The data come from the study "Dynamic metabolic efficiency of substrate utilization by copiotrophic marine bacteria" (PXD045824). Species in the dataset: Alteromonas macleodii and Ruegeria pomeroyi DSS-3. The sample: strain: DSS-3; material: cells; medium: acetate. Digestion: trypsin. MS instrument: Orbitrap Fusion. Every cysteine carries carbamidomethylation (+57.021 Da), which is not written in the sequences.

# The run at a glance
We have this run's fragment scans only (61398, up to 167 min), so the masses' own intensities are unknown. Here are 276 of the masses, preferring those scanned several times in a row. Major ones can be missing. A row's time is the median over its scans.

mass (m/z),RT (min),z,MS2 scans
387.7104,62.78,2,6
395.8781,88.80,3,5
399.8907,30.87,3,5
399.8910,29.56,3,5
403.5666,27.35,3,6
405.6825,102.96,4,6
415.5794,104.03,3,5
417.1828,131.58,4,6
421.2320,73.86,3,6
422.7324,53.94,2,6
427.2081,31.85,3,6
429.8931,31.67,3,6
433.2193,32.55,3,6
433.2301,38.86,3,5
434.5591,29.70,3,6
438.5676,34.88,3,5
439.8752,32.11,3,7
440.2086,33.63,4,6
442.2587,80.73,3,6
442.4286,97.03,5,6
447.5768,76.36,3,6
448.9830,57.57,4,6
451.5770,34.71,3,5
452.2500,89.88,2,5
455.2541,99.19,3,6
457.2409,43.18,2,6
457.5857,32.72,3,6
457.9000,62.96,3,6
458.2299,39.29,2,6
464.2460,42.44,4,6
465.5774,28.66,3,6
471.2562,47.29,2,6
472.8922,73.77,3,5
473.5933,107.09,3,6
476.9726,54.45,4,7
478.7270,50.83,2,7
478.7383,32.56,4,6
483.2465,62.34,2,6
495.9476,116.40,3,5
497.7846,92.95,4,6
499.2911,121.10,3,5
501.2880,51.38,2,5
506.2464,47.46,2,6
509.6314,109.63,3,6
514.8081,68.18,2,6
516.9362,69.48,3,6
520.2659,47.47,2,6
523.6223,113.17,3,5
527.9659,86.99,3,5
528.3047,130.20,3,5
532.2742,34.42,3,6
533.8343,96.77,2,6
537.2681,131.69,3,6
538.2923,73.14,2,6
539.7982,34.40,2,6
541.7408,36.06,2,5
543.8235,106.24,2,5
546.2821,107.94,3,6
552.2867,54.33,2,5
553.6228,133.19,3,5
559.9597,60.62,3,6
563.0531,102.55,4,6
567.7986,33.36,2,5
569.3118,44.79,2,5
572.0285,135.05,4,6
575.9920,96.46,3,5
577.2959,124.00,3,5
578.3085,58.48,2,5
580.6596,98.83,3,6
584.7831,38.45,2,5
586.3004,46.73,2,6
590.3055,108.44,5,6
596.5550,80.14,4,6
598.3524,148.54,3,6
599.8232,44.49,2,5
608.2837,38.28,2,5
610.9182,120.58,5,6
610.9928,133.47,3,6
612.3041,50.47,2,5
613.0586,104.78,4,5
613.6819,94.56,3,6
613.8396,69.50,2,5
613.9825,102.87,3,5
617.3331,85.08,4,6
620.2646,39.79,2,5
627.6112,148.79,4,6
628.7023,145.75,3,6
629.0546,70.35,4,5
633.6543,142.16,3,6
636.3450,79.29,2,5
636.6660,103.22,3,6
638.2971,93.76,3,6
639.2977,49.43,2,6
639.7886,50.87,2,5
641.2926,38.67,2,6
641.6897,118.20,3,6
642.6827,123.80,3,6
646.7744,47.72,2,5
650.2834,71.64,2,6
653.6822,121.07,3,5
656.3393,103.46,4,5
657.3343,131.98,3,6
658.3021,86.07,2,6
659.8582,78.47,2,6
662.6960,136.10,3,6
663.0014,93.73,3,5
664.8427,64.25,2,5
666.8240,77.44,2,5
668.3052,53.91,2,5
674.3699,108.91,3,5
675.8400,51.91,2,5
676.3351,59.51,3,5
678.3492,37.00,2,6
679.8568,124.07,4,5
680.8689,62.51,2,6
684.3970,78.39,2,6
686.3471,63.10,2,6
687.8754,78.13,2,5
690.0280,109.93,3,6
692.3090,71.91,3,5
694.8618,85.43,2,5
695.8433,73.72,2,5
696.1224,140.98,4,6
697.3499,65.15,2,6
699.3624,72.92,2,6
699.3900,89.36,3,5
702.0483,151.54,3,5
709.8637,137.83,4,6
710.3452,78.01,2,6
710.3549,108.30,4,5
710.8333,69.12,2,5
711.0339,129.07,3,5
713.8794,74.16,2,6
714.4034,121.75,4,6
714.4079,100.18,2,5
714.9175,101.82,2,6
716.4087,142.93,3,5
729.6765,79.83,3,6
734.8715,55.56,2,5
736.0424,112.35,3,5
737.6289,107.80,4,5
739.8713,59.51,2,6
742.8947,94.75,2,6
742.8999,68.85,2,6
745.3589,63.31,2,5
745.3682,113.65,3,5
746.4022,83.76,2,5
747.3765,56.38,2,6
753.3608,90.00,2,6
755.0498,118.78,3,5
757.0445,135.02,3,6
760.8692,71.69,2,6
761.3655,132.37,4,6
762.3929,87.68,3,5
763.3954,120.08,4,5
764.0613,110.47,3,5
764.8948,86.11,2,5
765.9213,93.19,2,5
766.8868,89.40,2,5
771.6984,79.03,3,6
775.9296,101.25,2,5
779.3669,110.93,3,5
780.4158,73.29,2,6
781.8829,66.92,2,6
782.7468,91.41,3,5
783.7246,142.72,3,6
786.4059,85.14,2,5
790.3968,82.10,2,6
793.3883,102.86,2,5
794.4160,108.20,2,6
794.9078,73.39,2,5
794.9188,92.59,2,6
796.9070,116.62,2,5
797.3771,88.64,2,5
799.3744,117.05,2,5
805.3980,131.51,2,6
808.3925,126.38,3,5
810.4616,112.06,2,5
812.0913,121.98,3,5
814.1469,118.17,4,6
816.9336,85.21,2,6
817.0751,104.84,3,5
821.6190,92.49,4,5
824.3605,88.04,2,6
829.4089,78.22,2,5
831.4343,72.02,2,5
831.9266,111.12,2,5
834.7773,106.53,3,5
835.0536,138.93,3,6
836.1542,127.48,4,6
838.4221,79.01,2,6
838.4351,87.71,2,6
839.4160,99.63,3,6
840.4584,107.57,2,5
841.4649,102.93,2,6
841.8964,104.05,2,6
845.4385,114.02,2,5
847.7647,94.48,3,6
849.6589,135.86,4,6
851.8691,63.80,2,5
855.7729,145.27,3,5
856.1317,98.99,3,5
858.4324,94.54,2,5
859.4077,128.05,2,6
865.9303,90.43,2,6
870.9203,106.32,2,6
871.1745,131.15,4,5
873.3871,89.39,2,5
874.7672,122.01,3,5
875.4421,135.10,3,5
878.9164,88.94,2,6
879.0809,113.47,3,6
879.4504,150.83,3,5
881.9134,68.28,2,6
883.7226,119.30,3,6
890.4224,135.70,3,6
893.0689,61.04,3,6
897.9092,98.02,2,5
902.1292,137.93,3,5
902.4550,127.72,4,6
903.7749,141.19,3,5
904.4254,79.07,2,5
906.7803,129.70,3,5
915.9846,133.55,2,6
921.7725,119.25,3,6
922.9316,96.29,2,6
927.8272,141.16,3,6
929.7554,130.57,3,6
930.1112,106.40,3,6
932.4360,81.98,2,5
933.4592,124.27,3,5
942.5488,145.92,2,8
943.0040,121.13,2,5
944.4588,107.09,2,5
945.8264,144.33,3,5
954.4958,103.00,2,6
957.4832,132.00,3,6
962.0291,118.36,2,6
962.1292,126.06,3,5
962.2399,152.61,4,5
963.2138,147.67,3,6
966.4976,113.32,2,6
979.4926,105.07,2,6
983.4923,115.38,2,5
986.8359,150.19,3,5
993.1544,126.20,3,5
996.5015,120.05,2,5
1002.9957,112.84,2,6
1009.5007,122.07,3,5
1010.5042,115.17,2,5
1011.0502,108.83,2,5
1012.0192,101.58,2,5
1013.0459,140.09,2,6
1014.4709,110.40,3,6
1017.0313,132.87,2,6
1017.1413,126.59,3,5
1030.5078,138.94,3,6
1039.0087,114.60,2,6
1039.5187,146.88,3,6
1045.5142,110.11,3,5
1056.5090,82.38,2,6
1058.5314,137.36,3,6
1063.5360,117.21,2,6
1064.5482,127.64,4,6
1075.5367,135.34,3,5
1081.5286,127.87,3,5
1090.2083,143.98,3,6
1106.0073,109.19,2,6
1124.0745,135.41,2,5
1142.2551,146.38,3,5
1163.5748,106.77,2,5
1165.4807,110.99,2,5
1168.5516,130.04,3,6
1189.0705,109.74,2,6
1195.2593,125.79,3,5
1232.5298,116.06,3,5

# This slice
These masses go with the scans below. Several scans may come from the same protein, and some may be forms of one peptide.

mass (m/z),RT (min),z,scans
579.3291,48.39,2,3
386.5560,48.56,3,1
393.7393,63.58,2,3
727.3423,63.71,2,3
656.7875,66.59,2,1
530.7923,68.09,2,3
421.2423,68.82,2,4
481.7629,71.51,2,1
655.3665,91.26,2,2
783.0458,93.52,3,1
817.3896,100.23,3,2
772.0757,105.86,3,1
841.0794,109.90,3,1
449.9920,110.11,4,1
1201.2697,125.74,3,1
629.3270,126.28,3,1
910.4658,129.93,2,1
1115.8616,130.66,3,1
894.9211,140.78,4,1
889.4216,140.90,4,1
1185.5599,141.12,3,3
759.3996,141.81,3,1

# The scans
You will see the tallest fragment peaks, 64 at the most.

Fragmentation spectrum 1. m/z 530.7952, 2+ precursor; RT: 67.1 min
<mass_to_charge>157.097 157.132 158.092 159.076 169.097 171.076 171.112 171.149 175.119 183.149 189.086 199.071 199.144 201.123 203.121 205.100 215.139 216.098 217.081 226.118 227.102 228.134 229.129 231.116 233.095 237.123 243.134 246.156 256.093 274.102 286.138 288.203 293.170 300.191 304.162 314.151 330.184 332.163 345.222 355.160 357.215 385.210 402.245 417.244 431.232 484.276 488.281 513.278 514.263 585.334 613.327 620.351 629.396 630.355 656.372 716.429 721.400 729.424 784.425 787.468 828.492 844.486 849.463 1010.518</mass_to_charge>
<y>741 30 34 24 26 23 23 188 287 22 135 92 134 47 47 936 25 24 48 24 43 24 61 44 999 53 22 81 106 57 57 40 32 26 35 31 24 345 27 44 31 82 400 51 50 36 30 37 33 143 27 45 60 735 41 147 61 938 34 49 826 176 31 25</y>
Annotated peaks:
157.097 → int GV
158.092 → y1-NH3
171.112 → int VA
171.149 → int VV-CO
175.119 → y1
199.144 → int VV
203.121 → int MV-CO
205.100 → a2
228.134 → int GVA
229.129 → y2-NH3
231.116 → int MV
233.095 → b2
246.156 → y2
286.138 → int VEG
314.151 → b3-H2O
330.184 → int MVV
332.163 → b3
345.222 → y3
385.210 → int VVEG
402.245 → y4
431.232 → b4
513.278 → y5-H2O
514.263 → y5-NH3
613.327 → y6-NH3
630.355 → y6
729.424 → y7
828.492 → y8
Best hit: TMVVVEGVAR, very strong
Protein: 2-polyprenylphenol 6-hydroxylase (ubiB, Q5LWU1)
Likely also present: DTGASVILER [z=2] - b2 217.081, b3 274.102, y2 304.162, y3 417.244, y5 629.396, y6 716.429, y7 787.468, y8 844.486

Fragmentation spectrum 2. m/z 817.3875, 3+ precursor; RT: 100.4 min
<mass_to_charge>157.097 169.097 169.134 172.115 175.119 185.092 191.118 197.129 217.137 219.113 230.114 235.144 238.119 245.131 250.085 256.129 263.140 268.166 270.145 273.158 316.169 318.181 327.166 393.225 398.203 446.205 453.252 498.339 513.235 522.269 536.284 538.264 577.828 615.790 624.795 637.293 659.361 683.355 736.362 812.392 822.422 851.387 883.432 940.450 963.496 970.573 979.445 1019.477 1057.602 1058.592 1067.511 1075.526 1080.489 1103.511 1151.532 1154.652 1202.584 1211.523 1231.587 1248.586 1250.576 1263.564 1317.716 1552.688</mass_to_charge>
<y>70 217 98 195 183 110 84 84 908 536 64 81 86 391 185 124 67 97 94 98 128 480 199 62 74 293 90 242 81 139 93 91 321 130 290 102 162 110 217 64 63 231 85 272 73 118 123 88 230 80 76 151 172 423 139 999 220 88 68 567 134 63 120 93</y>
Annotated peaks:
175.119 → y1
268.166 → int VPA
270.145 → int PAT
393.225 → y3
398.203 → int PATQ
522.269 → y4
536.284 → b5
615.790 → y11-H2O++
624.795 → y11++
637.293 → y5
683.355 → b6
736.362 → y6
812.392 → b7
851.387 → y7
883.432 → b8
940.450 → b9
979.445 → y8
1075.526 → a10
1080.489 → y9
1103.511 → b10
1151.532 → y10
1202.584 → b11
1248.586 → y11
Best hit: VAEVHFEAGYVPATQDVDEFAR, very strong
Protein: 2-polyprenylphenol 6-hydroxylase (ubiB, Q5LWU1)

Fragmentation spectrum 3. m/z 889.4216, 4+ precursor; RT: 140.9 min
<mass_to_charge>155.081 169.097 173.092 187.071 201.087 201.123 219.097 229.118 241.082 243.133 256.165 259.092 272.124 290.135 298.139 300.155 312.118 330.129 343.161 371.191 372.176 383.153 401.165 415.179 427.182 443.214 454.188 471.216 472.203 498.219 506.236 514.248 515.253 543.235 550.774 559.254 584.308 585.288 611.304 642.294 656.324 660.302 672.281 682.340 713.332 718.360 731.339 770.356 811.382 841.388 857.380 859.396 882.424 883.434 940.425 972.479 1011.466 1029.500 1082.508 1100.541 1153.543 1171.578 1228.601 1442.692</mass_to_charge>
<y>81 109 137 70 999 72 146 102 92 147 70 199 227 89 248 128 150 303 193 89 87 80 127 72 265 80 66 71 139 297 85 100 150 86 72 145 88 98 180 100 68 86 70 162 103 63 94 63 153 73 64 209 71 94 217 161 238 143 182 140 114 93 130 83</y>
Annotated peaks:
201.087 → y2-H2O
219.097 → y2
256.165 → b3
272.124 → y3-H2O
290.135 → y3
298.139 → int EAP
300.155 → int ALD
312.118 → int EEA-H2O
330.129 → int EEA
343.161 → y4-H2O
371.191 → b4
372.176 → int ELE
401.165 → int AEEA
415.179 → int DLGE
427.182 → int EEAP
443.214 → int LEEA
498.219 → int PAEEA
543.235 → y6-H2O
559.254 → b6
611.304 → int PAEEAL
642.294 → b7-H2O
660.302 → b7
672.281 → y7-H2O
713.332 → b8-H2O
731.339 → b8
841.388 → b9-H2O
859.396 → b9
972.479 → b10
1029.500 → b11
1100.541 → b12
1171.578 → b13
1228.601 → b14
1442.692 → b16
Best hit: AALDGMTAQLGAAGVDLGELEEAPAEEALAEEAAAEA, strong
Protein: Small ribosomal subunit protein uS2 (rpsB, Q5LRZ4)

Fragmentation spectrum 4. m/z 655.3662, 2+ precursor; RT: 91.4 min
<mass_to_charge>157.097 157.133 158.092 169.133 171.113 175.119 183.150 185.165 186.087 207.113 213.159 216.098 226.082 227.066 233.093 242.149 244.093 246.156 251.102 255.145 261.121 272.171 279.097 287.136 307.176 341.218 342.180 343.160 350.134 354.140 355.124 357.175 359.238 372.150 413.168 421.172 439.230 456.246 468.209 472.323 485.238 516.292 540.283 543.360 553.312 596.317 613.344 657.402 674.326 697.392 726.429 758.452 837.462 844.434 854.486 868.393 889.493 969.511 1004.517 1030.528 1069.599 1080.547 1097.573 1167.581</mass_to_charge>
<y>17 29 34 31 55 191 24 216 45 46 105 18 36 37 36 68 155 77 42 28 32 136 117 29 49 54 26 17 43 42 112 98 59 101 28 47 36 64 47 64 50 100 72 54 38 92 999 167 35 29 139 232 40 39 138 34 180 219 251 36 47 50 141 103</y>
Annotated peaks:
158.092 → y1-NH3
175.119 → y1
185.165 → a2
213.159 → b2
216.098 → int QD-CO
242.149 → int LQ
244.093 → int QD
255.145 → y2-NH3
272.171 → y2
307.176 → y5++
341.218 → b3
342.180 → int PPF
357.175 → int LQD
372.150 → int QDQ
439.230 → int PPFP
456.246 → b4
485.238 → int LQDQ
516.292 → y4
540.283 → y9-H2O++
596.317 → y5-NH3
613.344 → y5
697.392 → b6
726.429 → y6
837.462 → y7-NH3
854.486 → y7
969.511 → y8
1080.547 → y9-NH3
1097.573 → y9
Best hit: VLQDQLPPFPR, very strong
Protein: 2-polyprenylphenol 6-hydroxylase (ubiB, Q5LWU1)
Likely also present: AAYDMTNALLAR [z=2] - y2 246.156, y3 359.238, b4 421.172, y4 472.323, y5 543.360, y6 657.402, y7 758.452, y8 889.493, y9 1004.517, y10 1167.581

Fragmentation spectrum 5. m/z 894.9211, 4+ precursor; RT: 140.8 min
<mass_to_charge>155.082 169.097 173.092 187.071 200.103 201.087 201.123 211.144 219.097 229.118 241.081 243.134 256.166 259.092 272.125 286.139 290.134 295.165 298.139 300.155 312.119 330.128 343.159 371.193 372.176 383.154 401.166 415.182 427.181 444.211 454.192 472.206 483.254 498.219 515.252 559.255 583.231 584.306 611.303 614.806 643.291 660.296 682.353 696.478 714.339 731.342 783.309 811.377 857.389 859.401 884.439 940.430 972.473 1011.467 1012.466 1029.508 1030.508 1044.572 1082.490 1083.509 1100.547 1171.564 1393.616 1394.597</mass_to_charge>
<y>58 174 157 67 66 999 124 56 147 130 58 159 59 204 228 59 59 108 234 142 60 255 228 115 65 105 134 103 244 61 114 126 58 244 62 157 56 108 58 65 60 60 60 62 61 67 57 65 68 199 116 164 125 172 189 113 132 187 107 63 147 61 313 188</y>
Annotated peaks:
200.103 → int GAA
241.081 → y2
256.166 → b3
272.125 → int GVD
286.139 → int LDG
298.139 → int EAP
300.155 → int ALD
312.119 → y3
330.128 → int EEA
343.159 → int AGVD
371.193 → b4
372.176 → int ELE
383.154 → y4
401.166 → int AEEA
415.182 → int DLGE
427.181 → int EEAP
454.192 → y5
498.219 → int PAEEA
559.255 → b6
583.231 → y6
611.303 → int PAEEAL
660.296 → b7
731.342 → b8
783.309 → y8
859.401 → b9
972.473 → b10
1012.466 → b11-NH3
1029.508 → b11
1030.508 → b11 13C
1083.509 → b12-NH3
1100.547 → b12
1171.564 → b13
1393.616 → y14
Best hit: AALDGMTAQLGAAGVDLGELEEAPAEEALAEEAAAEA with a sodium ion in place of a proton (+21.982 Da) (unlocalised), weak
Protein: Small ribosomal subunit protein uS2 (rpsB, Q5LRZ4), if the peptide is right

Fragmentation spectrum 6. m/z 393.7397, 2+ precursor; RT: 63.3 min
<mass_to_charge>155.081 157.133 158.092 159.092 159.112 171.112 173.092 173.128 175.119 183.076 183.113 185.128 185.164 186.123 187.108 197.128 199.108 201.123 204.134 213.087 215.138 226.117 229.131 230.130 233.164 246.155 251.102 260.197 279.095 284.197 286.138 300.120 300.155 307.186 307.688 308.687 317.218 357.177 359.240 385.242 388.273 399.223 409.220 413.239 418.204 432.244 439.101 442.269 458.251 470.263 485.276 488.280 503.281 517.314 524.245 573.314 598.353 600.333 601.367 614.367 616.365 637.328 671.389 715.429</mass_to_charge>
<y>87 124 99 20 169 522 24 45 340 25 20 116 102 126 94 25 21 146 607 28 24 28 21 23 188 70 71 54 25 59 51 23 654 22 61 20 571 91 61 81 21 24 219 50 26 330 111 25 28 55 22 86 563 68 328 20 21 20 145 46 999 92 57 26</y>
Annotated peaks:
157.133 → int LA-CO
171.112 → b2
185.128 → int LA
186.123 → y2-H2O
187.108 → y2-NH3
204.134 → y2
284.197 → b3
286.138 → int DLG
300.155 → int LAD
308.687 → y6++
317.218 → y3
357.177 → int ADLG
399.223 → int VLAD
413.239 → int LADL
432.244 → y4
470.263 → b5
503.281 → y5
598.353 → y6-H2O
616.365 → y6
715.429 → y7
Best hit: AVLADLGK, very strong
Protein: 2-polyprenylphenol 6-hydroxylase (ubiB, Q5LWU1)

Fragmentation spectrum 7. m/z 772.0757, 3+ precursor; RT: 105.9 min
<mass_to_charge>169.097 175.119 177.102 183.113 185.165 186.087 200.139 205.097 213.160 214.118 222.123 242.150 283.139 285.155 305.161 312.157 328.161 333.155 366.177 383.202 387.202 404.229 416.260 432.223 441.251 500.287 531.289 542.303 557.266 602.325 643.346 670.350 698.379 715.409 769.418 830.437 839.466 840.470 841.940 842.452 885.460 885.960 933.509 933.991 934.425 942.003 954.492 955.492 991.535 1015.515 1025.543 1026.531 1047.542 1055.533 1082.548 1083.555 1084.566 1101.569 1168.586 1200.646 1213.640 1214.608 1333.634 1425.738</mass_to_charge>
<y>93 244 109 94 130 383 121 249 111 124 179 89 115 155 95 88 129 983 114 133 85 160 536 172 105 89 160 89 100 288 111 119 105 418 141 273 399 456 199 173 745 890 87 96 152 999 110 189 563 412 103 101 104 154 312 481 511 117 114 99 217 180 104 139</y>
Annotated peaks:
175.119 → y1
177.102 → a2
185.165 → int VL-CO
186.087 → int GQ
205.097 → b2
213.160 → int VL
242.150 → int QL
285.155 → int GQV
305.161 → a3
312.157 → int PDV
333.155 → b3
404.229 → a4
416.260 → y3
432.223 → b4
531.289 → y4
602.325 → y5
670.350 → b13-NH3++
698.379 → y6-NH3
715.409 → y6
830.437 → y7
841.940 → y15++
885.460 → y16++
885.960 → y16++ 13C
942.003 → y17++
991.535 → y18++
1015.515 → y9
1083.555 → b10-H2O
1084.566 → b10-H2O 13C
1101.569 → b10
1200.646 → b11
1425.738 → y13
Best hit: FGQVLSTRPDVVGQDLADQLR, very strong
Protein: 2-polyprenylphenol 6-hydroxylase (ubiB, Q5LWU1)

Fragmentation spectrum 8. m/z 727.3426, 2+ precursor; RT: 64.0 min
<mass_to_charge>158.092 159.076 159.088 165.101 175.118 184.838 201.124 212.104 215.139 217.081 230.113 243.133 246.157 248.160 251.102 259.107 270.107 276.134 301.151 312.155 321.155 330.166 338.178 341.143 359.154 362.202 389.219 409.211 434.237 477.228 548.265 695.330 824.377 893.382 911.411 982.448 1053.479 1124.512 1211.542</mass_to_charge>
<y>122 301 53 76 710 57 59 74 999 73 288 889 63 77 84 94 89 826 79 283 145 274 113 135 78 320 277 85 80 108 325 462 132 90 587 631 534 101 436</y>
Annotated peaks:
159.076 → int SA
212.104 → int SAA-H2O
215.139 → a2
217.081 → int ES
230.113 → int SAA
243.133 → b2
248.160 → y2
301.151 → int SAAA
312.155 → b3-H2O
330.166 → b3
359.154 → int ESAA
362.202 → y3
477.228 → y4
548.265 → y5
695.330 → y6
824.377 → y7
911.411 → y8
982.448 → y9
1053.479 → y10
1124.512 → y11
1211.542 → y12
Best hit: LESAAASEFADNTK, very strong
Protein: 2-polyprenylphenol 6-hydroxylase (ubiB, Q5LWU1)

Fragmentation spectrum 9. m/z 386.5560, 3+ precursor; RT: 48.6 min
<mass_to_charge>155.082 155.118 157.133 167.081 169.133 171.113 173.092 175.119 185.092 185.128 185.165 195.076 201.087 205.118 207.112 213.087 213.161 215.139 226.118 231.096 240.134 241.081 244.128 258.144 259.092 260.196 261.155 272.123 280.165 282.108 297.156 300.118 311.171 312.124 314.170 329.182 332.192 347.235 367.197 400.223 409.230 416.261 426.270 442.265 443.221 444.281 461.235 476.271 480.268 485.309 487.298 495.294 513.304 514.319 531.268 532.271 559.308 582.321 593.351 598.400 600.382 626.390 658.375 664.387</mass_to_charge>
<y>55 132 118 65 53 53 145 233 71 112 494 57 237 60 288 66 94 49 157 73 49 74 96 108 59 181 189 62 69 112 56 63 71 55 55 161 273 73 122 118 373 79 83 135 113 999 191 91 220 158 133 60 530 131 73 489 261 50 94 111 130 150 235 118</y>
Annotated peaks:
240.134 → b2-H2O
244.128 → y2-NH3
258.144 → b2
261.155 → y2
272.123 → int AEA
311.171 → b3-H2O
314.170 → int EAL
329.182 → b3
332.192 → y3
442.265 → b4
443.221 → y4-H2O
461.235 → y4
485.309 → a5
495.294 → b5-H2O
513.304 → b5
532.271 → y5
626.390 → b6
Best hit: KEALAIAEANK, very strong
Protein: Small ribosomal subunit protein uS2 (rpsB, Q5LRZ4)

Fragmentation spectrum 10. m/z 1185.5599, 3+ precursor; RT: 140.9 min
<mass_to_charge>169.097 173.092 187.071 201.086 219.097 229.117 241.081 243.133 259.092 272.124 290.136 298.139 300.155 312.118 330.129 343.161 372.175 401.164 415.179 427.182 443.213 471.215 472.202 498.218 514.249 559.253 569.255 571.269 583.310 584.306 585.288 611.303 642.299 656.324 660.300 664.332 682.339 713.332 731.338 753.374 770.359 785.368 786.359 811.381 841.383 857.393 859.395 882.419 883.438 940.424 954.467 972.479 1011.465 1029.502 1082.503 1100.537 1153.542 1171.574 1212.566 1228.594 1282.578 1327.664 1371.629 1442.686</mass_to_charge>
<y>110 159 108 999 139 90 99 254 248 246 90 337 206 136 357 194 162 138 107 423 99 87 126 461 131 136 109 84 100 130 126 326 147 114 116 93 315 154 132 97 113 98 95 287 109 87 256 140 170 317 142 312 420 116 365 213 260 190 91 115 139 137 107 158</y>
Same neutral mass as scan 3, at another charge and at about the same time. Recurring here: scan 3's b10, b11, b12, b13, b14, b16, y2 and y3.
Annotated peaks:
201.086 → y2-H2O
219.097 → y2
272.124 → y3-H2O
290.136 → y3
298.139 → int EAP
300.155 → int ALD
312.118 → int EEA-H2O
330.129 → int EEA
343.161 → y4-H2O
372.175 → int ELE
401.164 → int AEEA
415.179 → int DLGE
427.182 → int EEAP
443.213 → int LEEA
498.218 → int PAEEA
559.253 → b6
611.303 → int PAEEAL
660.300 → b7
713.332 → b8-H2O
731.338 → b8
841.383 → b9-H2O
859.395 → b9
954.467 → b10-H2O
972.479 → b10
1029.502 → b11
1100.537 → b12
1171.574 → b13
1228.594 → b14
1327.664 → b15
1371.629 → y14
1442.686 → b16
Best hit: AALDGMTAQLGAAGVDLGELEEAPAEEALAEEAAAEA, strong
Protein: Small ribosomal subunit protein uS2 (rpsB, Q5LRZ4)

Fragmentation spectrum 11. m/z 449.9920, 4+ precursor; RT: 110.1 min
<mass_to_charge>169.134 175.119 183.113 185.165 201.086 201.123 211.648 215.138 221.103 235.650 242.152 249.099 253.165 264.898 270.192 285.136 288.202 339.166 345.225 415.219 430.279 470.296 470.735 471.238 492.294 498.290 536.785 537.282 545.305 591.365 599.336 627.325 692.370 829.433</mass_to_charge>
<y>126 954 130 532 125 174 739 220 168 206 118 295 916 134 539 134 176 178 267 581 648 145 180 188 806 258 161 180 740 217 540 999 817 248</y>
Annotated peaks:
175.119 → y1
253.165 → b2-NH3
270.192 → b2
285.136 → int HF
415.219 → y7++
430.279 → y4
470.735 → y8-H2O++
471.238 → y8-H2O++ 13C
498.290 → b4
545.305 → y5
599.336 → a5
627.325 → b5
692.370 → y6
829.433 → y7
Best hit: LRPMEVIEHFDGVVR, very strong
Protein: 2-polyprenylphenol 6-hydroxylase (ubiB, Q5LWU1)

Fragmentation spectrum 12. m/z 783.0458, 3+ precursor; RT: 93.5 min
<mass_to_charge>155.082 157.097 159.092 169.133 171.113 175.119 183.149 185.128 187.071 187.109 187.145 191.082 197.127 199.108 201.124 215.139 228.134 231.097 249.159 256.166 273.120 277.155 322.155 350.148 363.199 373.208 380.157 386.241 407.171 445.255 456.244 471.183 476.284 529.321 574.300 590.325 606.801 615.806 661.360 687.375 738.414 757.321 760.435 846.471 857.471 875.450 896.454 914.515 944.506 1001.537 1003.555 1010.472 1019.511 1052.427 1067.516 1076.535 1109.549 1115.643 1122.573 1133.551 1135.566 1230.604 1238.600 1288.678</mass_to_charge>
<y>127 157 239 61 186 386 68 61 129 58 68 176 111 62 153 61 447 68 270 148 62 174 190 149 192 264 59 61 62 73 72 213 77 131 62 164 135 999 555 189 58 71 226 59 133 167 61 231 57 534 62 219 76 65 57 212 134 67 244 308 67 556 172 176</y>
Annotated peaks:
175.119 → y1
187.071 → b2
256.166 → int ALA
273.120 → int NSA
363.199 → y3
471.183 → int PGGGSD
476.284 → y4
590.325 → y5
606.801 → y13-H2O++
615.806 → y13++
661.360 → y6
757.321 → b8-NH3
760.435 → y7
875.450 → y8
1019.511 → y10
1076.535 → y11
1133.551 → y12
1230.604 → y13
Best hit: GEMNSALAITEPGGGSDVANLSTR, very strong
Protein: Acyl-CoA dehydrogenase (acdA-1, Q5LVX0)
Likely also present: LYSSLSGAVLEQAAR [z=2] - b2 277.155, y4 445.255, y6 687.375, y10 1001.537, y13 1288.678

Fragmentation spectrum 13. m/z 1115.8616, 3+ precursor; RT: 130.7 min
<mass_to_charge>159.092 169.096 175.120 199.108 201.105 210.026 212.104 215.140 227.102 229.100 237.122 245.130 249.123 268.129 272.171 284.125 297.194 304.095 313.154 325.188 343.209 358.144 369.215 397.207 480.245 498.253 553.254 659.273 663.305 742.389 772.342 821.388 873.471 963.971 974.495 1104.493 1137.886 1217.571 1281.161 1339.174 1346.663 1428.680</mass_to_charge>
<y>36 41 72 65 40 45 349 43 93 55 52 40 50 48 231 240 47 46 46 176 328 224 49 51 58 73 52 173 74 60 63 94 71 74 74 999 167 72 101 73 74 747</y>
Annotated peaks: no ion series assigned
Best hit: no peptide assigned

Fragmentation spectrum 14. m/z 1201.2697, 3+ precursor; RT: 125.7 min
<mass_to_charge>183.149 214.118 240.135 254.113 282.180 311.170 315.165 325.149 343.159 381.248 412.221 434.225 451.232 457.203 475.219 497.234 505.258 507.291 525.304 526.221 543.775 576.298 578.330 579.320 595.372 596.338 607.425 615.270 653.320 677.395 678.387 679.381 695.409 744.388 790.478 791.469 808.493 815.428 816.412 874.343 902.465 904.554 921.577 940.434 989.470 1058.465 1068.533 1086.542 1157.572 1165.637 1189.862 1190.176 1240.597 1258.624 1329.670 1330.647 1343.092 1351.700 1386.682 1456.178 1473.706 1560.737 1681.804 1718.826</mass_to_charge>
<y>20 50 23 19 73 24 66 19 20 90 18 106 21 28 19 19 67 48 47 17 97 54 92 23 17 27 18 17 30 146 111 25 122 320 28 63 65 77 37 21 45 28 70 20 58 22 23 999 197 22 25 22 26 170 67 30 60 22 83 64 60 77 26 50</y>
Annotated peaks: no ion series assigned
Best hit: none found

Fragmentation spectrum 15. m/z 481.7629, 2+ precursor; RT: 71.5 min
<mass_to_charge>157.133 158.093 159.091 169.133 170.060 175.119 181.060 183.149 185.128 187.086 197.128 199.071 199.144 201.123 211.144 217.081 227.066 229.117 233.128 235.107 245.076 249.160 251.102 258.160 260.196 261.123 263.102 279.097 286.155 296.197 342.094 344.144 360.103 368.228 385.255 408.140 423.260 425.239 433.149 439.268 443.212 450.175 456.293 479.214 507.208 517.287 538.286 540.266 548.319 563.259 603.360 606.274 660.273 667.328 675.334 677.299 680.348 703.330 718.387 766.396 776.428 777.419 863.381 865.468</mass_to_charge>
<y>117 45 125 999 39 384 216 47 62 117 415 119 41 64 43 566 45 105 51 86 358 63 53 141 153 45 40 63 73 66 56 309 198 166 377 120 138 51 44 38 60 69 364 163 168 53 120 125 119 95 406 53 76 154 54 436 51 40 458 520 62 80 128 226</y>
Annotated peaks:
169.133 → a2
197.128 → b2
260.196 → y2
296.197 → b3
344.144 → int VED
408.140 → int EDY
423.260 → y3
425.239 → b4
443.212 → int VVED
507.208 → int VEDY
538.286 → y4
540.266 → b5
667.328 → y5
675.334 → a6
703.330 → b6
766.396 → y6
865.468 → y7
Best hit: PVVEDYIK, very strong
Protein: 2-polyprenylphenol 6-hydroxylase (ubiB, Q5LWU1)

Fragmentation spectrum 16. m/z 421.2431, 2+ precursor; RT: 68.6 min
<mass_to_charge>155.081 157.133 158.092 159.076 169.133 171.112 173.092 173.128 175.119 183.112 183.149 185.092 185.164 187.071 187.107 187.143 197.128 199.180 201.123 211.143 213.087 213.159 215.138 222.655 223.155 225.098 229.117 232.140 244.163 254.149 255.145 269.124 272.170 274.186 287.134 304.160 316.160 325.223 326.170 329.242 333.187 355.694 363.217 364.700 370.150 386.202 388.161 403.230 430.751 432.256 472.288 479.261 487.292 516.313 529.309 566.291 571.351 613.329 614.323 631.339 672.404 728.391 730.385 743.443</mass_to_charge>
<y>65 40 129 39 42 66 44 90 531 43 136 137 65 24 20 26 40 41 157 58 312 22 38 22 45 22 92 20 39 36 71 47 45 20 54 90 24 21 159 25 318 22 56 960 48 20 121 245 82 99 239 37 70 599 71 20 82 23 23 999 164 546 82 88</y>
Annotated peaks:
158.092 → y1-NH3
175.119 → y1
183.149 → a2
185.092 → int PD-CO
185.164 → int LV-CO
201.123 → int DL-CO
211.143 → b2
213.087 → int PD
213.159 → int LV
229.117 → int DL
287.134 → y2-NH3
304.160 → y2
326.170 → b3
355.694 → y6-H2O++
364.700 → y6++
386.202 → y3-NH3
403.230 → y3
516.313 → y4
613.329 → y5-H2O
631.339 → y5
728.391 → y6
Best hit: LPDLVER, very strong
Protein: 2-polyprenylphenol 6-hydroxylase (ubiB, Q5LWU1)

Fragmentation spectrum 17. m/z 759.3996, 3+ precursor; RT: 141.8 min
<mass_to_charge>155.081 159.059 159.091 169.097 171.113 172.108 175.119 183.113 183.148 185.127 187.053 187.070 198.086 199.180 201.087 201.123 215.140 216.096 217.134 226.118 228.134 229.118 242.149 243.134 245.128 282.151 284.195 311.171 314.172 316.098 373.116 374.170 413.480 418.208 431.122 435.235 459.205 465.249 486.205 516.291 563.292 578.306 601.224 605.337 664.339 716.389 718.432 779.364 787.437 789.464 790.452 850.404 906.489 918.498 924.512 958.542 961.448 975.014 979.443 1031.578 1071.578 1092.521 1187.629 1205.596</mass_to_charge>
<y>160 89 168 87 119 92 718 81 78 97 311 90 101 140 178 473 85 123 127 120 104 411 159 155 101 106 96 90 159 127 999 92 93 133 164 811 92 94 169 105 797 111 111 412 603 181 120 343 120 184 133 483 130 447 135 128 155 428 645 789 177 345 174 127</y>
Annotated peaks:
175.119 → y1
198.086 → b3-H2O
216.096 → b3
242.149 → int GLA
282.151 → y5++
314.172 → int IEA
465.249 → b6-H2O
563.292 → y5
664.339 → y6
779.364 → y7
850.404 → y8
924.512 → b11
979.443 → y9
1071.578 → b12
1092.521 → y10
Best hit: TGGPGLAGISLFLIEADTPGFSR, strong
Protein: Acyl-CoA dehydrogenase (acdA-1, Q5LVX0)

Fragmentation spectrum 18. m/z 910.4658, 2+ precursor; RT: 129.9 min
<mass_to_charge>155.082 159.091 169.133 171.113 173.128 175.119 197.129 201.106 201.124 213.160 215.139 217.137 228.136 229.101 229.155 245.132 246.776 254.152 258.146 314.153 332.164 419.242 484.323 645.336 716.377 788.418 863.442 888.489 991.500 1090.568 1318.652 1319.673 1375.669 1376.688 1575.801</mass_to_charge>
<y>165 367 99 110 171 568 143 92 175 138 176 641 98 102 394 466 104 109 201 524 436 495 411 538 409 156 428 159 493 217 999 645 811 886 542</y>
Annotated peaks:
155.082 → int GP
171.113 → int LG
173.128 → int IS-CO
175.119 → y1
201.106 → int PM-CO
201.124 → int IS
217.137 → a2
228.136 → int VQ
229.101 → int PM
245.132 → b2
258.146 → int SLG
314.153 → b3-H2O
332.164 → b3
419.242 → y3
645.336 → y5
716.377 → y6
863.442 → y7
991.500 → y8
1090.568 → y9
1318.652 → y11
1575.801 → y14
Best hit: MISLGPMVQFAPEPFR, very strong
Protein: Acyl-CoA dehydrogenase (acdA-1, Q5LVX0)

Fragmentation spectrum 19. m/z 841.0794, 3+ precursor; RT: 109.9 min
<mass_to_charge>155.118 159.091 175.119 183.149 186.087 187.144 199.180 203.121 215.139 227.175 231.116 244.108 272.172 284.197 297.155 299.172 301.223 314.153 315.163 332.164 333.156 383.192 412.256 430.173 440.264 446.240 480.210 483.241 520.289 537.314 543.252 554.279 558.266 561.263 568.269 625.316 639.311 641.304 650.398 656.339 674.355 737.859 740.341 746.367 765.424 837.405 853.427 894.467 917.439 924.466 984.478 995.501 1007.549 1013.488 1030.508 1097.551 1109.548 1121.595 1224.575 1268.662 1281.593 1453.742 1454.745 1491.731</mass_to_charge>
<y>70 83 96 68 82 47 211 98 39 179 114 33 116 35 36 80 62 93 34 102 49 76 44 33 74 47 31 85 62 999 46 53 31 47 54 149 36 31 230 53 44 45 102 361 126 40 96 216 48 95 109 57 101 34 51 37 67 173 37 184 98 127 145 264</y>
Annotated peaks:
159.091 → Imm-W
175.119 → y1
203.121 → a2
231.116 → b2
314.153 → b3-H2O
332.164 → b3
383.192 → int PLGD
430.173 → int GWAD
483.241 → y4
554.279 → y5
568.269 → int PLGDNA
625.316 → y6
641.304 → y13++
737.859 → y15-NH3++
740.341 → y7
746.367 → y15++
853.427 → y8
917.439 → y19++
924.466 → y9
995.501 → y10
1030.508 → b10
1109.548 → y11
1224.575 → y12
1281.593 → y13
1491.731 → y15
Best hit: VMTLGWADGVPLGDNAALDAAGHNR, very strong
Protein: 2-polyprenylphenol 6-hydroxylase (ubiB, Q5LWU1)
Likely also present: ILGQFNLEDIPPAPR [z=2] - b2 227.175, y2 272.172, b3 284.197, b4 412.256, y4 440.264, y5 537.314, y6 650.398, y7 765.424, y8 894.467, y9 1007.549, y10 1121.595, y11 1268.662, y13 1453.742

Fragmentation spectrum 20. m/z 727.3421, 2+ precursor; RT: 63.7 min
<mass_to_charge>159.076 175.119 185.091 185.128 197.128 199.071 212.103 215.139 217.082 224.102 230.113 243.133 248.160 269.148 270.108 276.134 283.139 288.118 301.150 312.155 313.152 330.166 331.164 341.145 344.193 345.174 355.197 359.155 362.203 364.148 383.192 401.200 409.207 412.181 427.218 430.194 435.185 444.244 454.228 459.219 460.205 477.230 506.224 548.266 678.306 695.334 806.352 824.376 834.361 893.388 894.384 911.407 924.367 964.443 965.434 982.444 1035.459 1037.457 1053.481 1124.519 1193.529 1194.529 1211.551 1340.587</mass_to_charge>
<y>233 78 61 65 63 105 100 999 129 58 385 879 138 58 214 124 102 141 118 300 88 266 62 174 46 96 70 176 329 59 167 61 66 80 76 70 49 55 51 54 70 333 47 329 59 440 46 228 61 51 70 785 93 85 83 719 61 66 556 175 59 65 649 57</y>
The same precursor as scan 8 and at about the same time. Shared peaks include scan 8's y5, y6, y7, y8, y9, y10, y11 and y12.
Annotated peaks:
159.076 → int SA
199.071 → int ES-H2O
212.103 → int SAA-H2O
215.139 → a2
217.082 → int ES
230.113 → int SAA
243.133 → b2
248.160 → y2
270.108 → int ESA-H2O
288.118 → int ESA
301.150 → int SAAA
312.155 → b3-H2O
330.166 → b3
344.193 → y3-H2O
345.174 → y3-NH3
359.155 → int ESAA
362.203 → y3
364.148 → int SEF
383.192 → b4-H2O
401.200 → b4
435.185 → int ASEF
454.228 → b5-H2O
459.219 → y4-H2O
460.205 → y4-NH3
477.230 → y4
548.266 → y5
678.306 → y6-NH3
695.334 → y6
824.376 → y7
894.384 → y8-NH3
911.407 → y8
964.443 → y9-H2O
982.444 → y9
1053.481 → y10
1124.519 → y11
1194.529 → y12-NH3
1211.551 → y12
1340.587 → y13
Best hit: LESAAASEFADNTK, very strong
Protein: 2-polyprenylphenol 6-hydroxylase (ubiB, Q5LWU1)

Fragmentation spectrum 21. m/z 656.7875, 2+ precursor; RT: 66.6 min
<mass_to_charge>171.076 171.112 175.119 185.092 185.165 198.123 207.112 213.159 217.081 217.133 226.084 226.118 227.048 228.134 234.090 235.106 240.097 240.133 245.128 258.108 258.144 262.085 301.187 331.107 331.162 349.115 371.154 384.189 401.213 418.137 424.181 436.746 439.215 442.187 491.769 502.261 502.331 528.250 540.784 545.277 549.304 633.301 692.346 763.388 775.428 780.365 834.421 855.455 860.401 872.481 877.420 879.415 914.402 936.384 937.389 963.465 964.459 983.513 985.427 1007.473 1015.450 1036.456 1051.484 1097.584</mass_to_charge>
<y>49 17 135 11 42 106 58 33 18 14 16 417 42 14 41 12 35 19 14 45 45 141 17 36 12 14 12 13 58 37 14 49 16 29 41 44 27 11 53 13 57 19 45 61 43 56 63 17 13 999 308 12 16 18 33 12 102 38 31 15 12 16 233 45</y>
Annotated peaks:
175.119 → y1
234.090 → a2
262.085 → b2
331.107 → b3-H2O
349.115 → b3
384.189 → y3-NH3
401.213 → y3
418.137 → b4-H2O
439.215 → y7++
502.261 → y4
633.301 → y5
780.365 → y6
860.401 → y7-NH3
877.420 → y7
964.459 → y8
1051.484 → y9
Best hit: TCSSPFMTPER, very strong
Protein: Acyl-CoA dehydrogenase (acdA-1, Q5LVX0)

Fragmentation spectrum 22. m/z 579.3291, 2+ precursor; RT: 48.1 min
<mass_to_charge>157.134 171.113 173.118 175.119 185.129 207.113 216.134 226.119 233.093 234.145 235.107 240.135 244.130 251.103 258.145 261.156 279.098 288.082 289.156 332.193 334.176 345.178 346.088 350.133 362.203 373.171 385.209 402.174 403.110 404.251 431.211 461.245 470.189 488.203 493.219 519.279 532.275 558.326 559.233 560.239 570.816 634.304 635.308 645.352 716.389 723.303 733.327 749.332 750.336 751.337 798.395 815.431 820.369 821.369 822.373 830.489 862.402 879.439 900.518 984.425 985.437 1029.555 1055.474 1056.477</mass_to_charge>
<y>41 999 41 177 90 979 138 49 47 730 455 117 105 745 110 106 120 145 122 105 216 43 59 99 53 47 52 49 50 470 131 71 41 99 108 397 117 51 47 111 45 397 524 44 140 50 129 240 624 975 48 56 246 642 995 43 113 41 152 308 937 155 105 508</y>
The same neutral mass as scan 9, in a different charge state and at about the same time. Shared peaks include that scan's b2, y2, y3 and y5.
Annotated peaks:
240.135 → b2-H2O
244.130 → y2-NH3
258.145 → b2
261.156 → y2
332.193 → y3
532.275 → y5
570.816 → p-NH3++
645.352 → y6
716.389 → y7
900.518 → y9
1029.555 → y10
Best hit: KEALAIAEANK, strong
Protein: Small ribosomal subunit protein uS2 (rpsB, Q5LRZ4)

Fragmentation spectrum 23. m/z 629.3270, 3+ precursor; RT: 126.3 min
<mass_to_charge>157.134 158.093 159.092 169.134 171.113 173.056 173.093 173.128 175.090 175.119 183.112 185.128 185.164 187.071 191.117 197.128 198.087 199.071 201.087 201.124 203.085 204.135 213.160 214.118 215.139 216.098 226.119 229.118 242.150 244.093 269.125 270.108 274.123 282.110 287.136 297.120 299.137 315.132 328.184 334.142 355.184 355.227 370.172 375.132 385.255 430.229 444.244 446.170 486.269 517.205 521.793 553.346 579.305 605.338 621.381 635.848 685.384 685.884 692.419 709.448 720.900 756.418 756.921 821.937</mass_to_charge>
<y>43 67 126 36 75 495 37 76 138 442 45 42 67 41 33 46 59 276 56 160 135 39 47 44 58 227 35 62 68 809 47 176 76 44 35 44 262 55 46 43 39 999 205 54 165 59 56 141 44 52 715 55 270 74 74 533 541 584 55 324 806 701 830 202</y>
Annotated peaks:
158.093 → y1-NH3
171.113 → int AV
173.056 → b2
175.090 → int AM-CO
175.119 → y1
185.164 → int VL-CO
187.071 → int DA
201.124 → int LD-CO
203.085 → int AM
213.160 → int VL
216.098 → a3
229.118 → int LD
242.150 → int AAV
244.093 → b3
274.123 → int AMA
328.184 → int VLD
334.142 → int DAF
355.227 → y6++
375.132 → b4
385.255 → y3
446.170 → b5
486.269 → y8++
517.205 → b6
521.793 → y9++
579.305 → y10++
621.381 → y5-NH3
635.848 → y11++
685.384 → y12++
685.884 → y12++ 13C
692.419 → y6-NH3
709.448 → y6
720.900 → y13++
756.418 → y14++
756.921 → y14++ 13C
821.937 → y15++
Best hit: N[+0.9840]GAMAAVLDAFDAPRPLR, very strong
Protein: 2-polyprenylphenol 6-hydroxylase (ubiB, Q5LWU1)

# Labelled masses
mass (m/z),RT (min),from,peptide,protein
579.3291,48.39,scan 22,KEALAIAEANK,rpsB
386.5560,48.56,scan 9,KEALAIAEANK,rpsB
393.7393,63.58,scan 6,AVLADLGK,ubiB
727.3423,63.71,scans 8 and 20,LESAAASEFADNTK,ubiB
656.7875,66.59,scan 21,TCSSPFMTPER,acdA-1
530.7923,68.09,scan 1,TMVVVEGVAR,ubiB
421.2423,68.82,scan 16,LPDLVER,ubiB
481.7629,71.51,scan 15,PVVEDYIK,ubiB
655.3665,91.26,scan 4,VLQDQLPPFPR,ubiB
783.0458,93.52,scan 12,GEMNSALAITEPGGGSDVANLSTR,acdA-1
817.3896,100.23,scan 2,VAEVHFEAGYVPATQDVDEFAR,ubiB
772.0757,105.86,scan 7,FGQVLSTRPDVVGQDLADQLR,ubiB
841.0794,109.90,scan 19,VMTLGWADGVPLGDNAALDAAGHNR,ubiB
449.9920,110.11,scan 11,LRPMEVIEHFDGVVR,ubiB
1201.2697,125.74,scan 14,unknown,-
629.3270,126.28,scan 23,N[+0.9840]GAMAAVLDAFDAPRPLR,ubiB
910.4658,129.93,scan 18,MISLGPMVQFAPEPFR,acdA-1
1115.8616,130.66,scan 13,unknown,-
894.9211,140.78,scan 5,AALDGMTAQLGAAGVDLGELEEAPAEEALAEEAAAEA + a sodium ion in place of a proton (+21.982 Da) (site open) (only a guess),"rpsB, if the peptide is right"
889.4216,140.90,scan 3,AALDGMTAQLGAAGVDLGELEEAPAEEALAEEAAAEA,rpsB
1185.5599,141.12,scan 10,AALDGMTAQLGAAGVDLGELEEAPAEEALAEEAAAEA,rpsB
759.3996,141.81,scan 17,TGGPGLAGISLFLIEADTPGFSR,acdA-1

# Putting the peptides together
- Scans 1, 2, 4, 6, 7, 8, 11, 15, 16, 19, 20 and 23: 11 peptides of 2-polyprenylphenol 6-hydroxylase (ubiB, Q5LWU1). These scans cover residues 20-37, 75-106, 189-203, 210-223, 242-266, 338-359, 406-415, 429-436, 443-450 and 462-468 of its 509 residues.
- Scans 3, 9, 10 and 22: 2 peptides of Small ribosomal subunit protein uS2 (rpsB, Q5LRZ4). These scans cover residues 169-179 and 221-257 of its 257 residues. Scan 5 may belong here too.
- Scans 12, 17, 18 and 21: 4 peptides of Acyl-CoA dehydrogenase (acdA-1, Q5LVX0). These scans cover residues 2-12, 96-111, 121-144 and 176-198 of its 385 residues.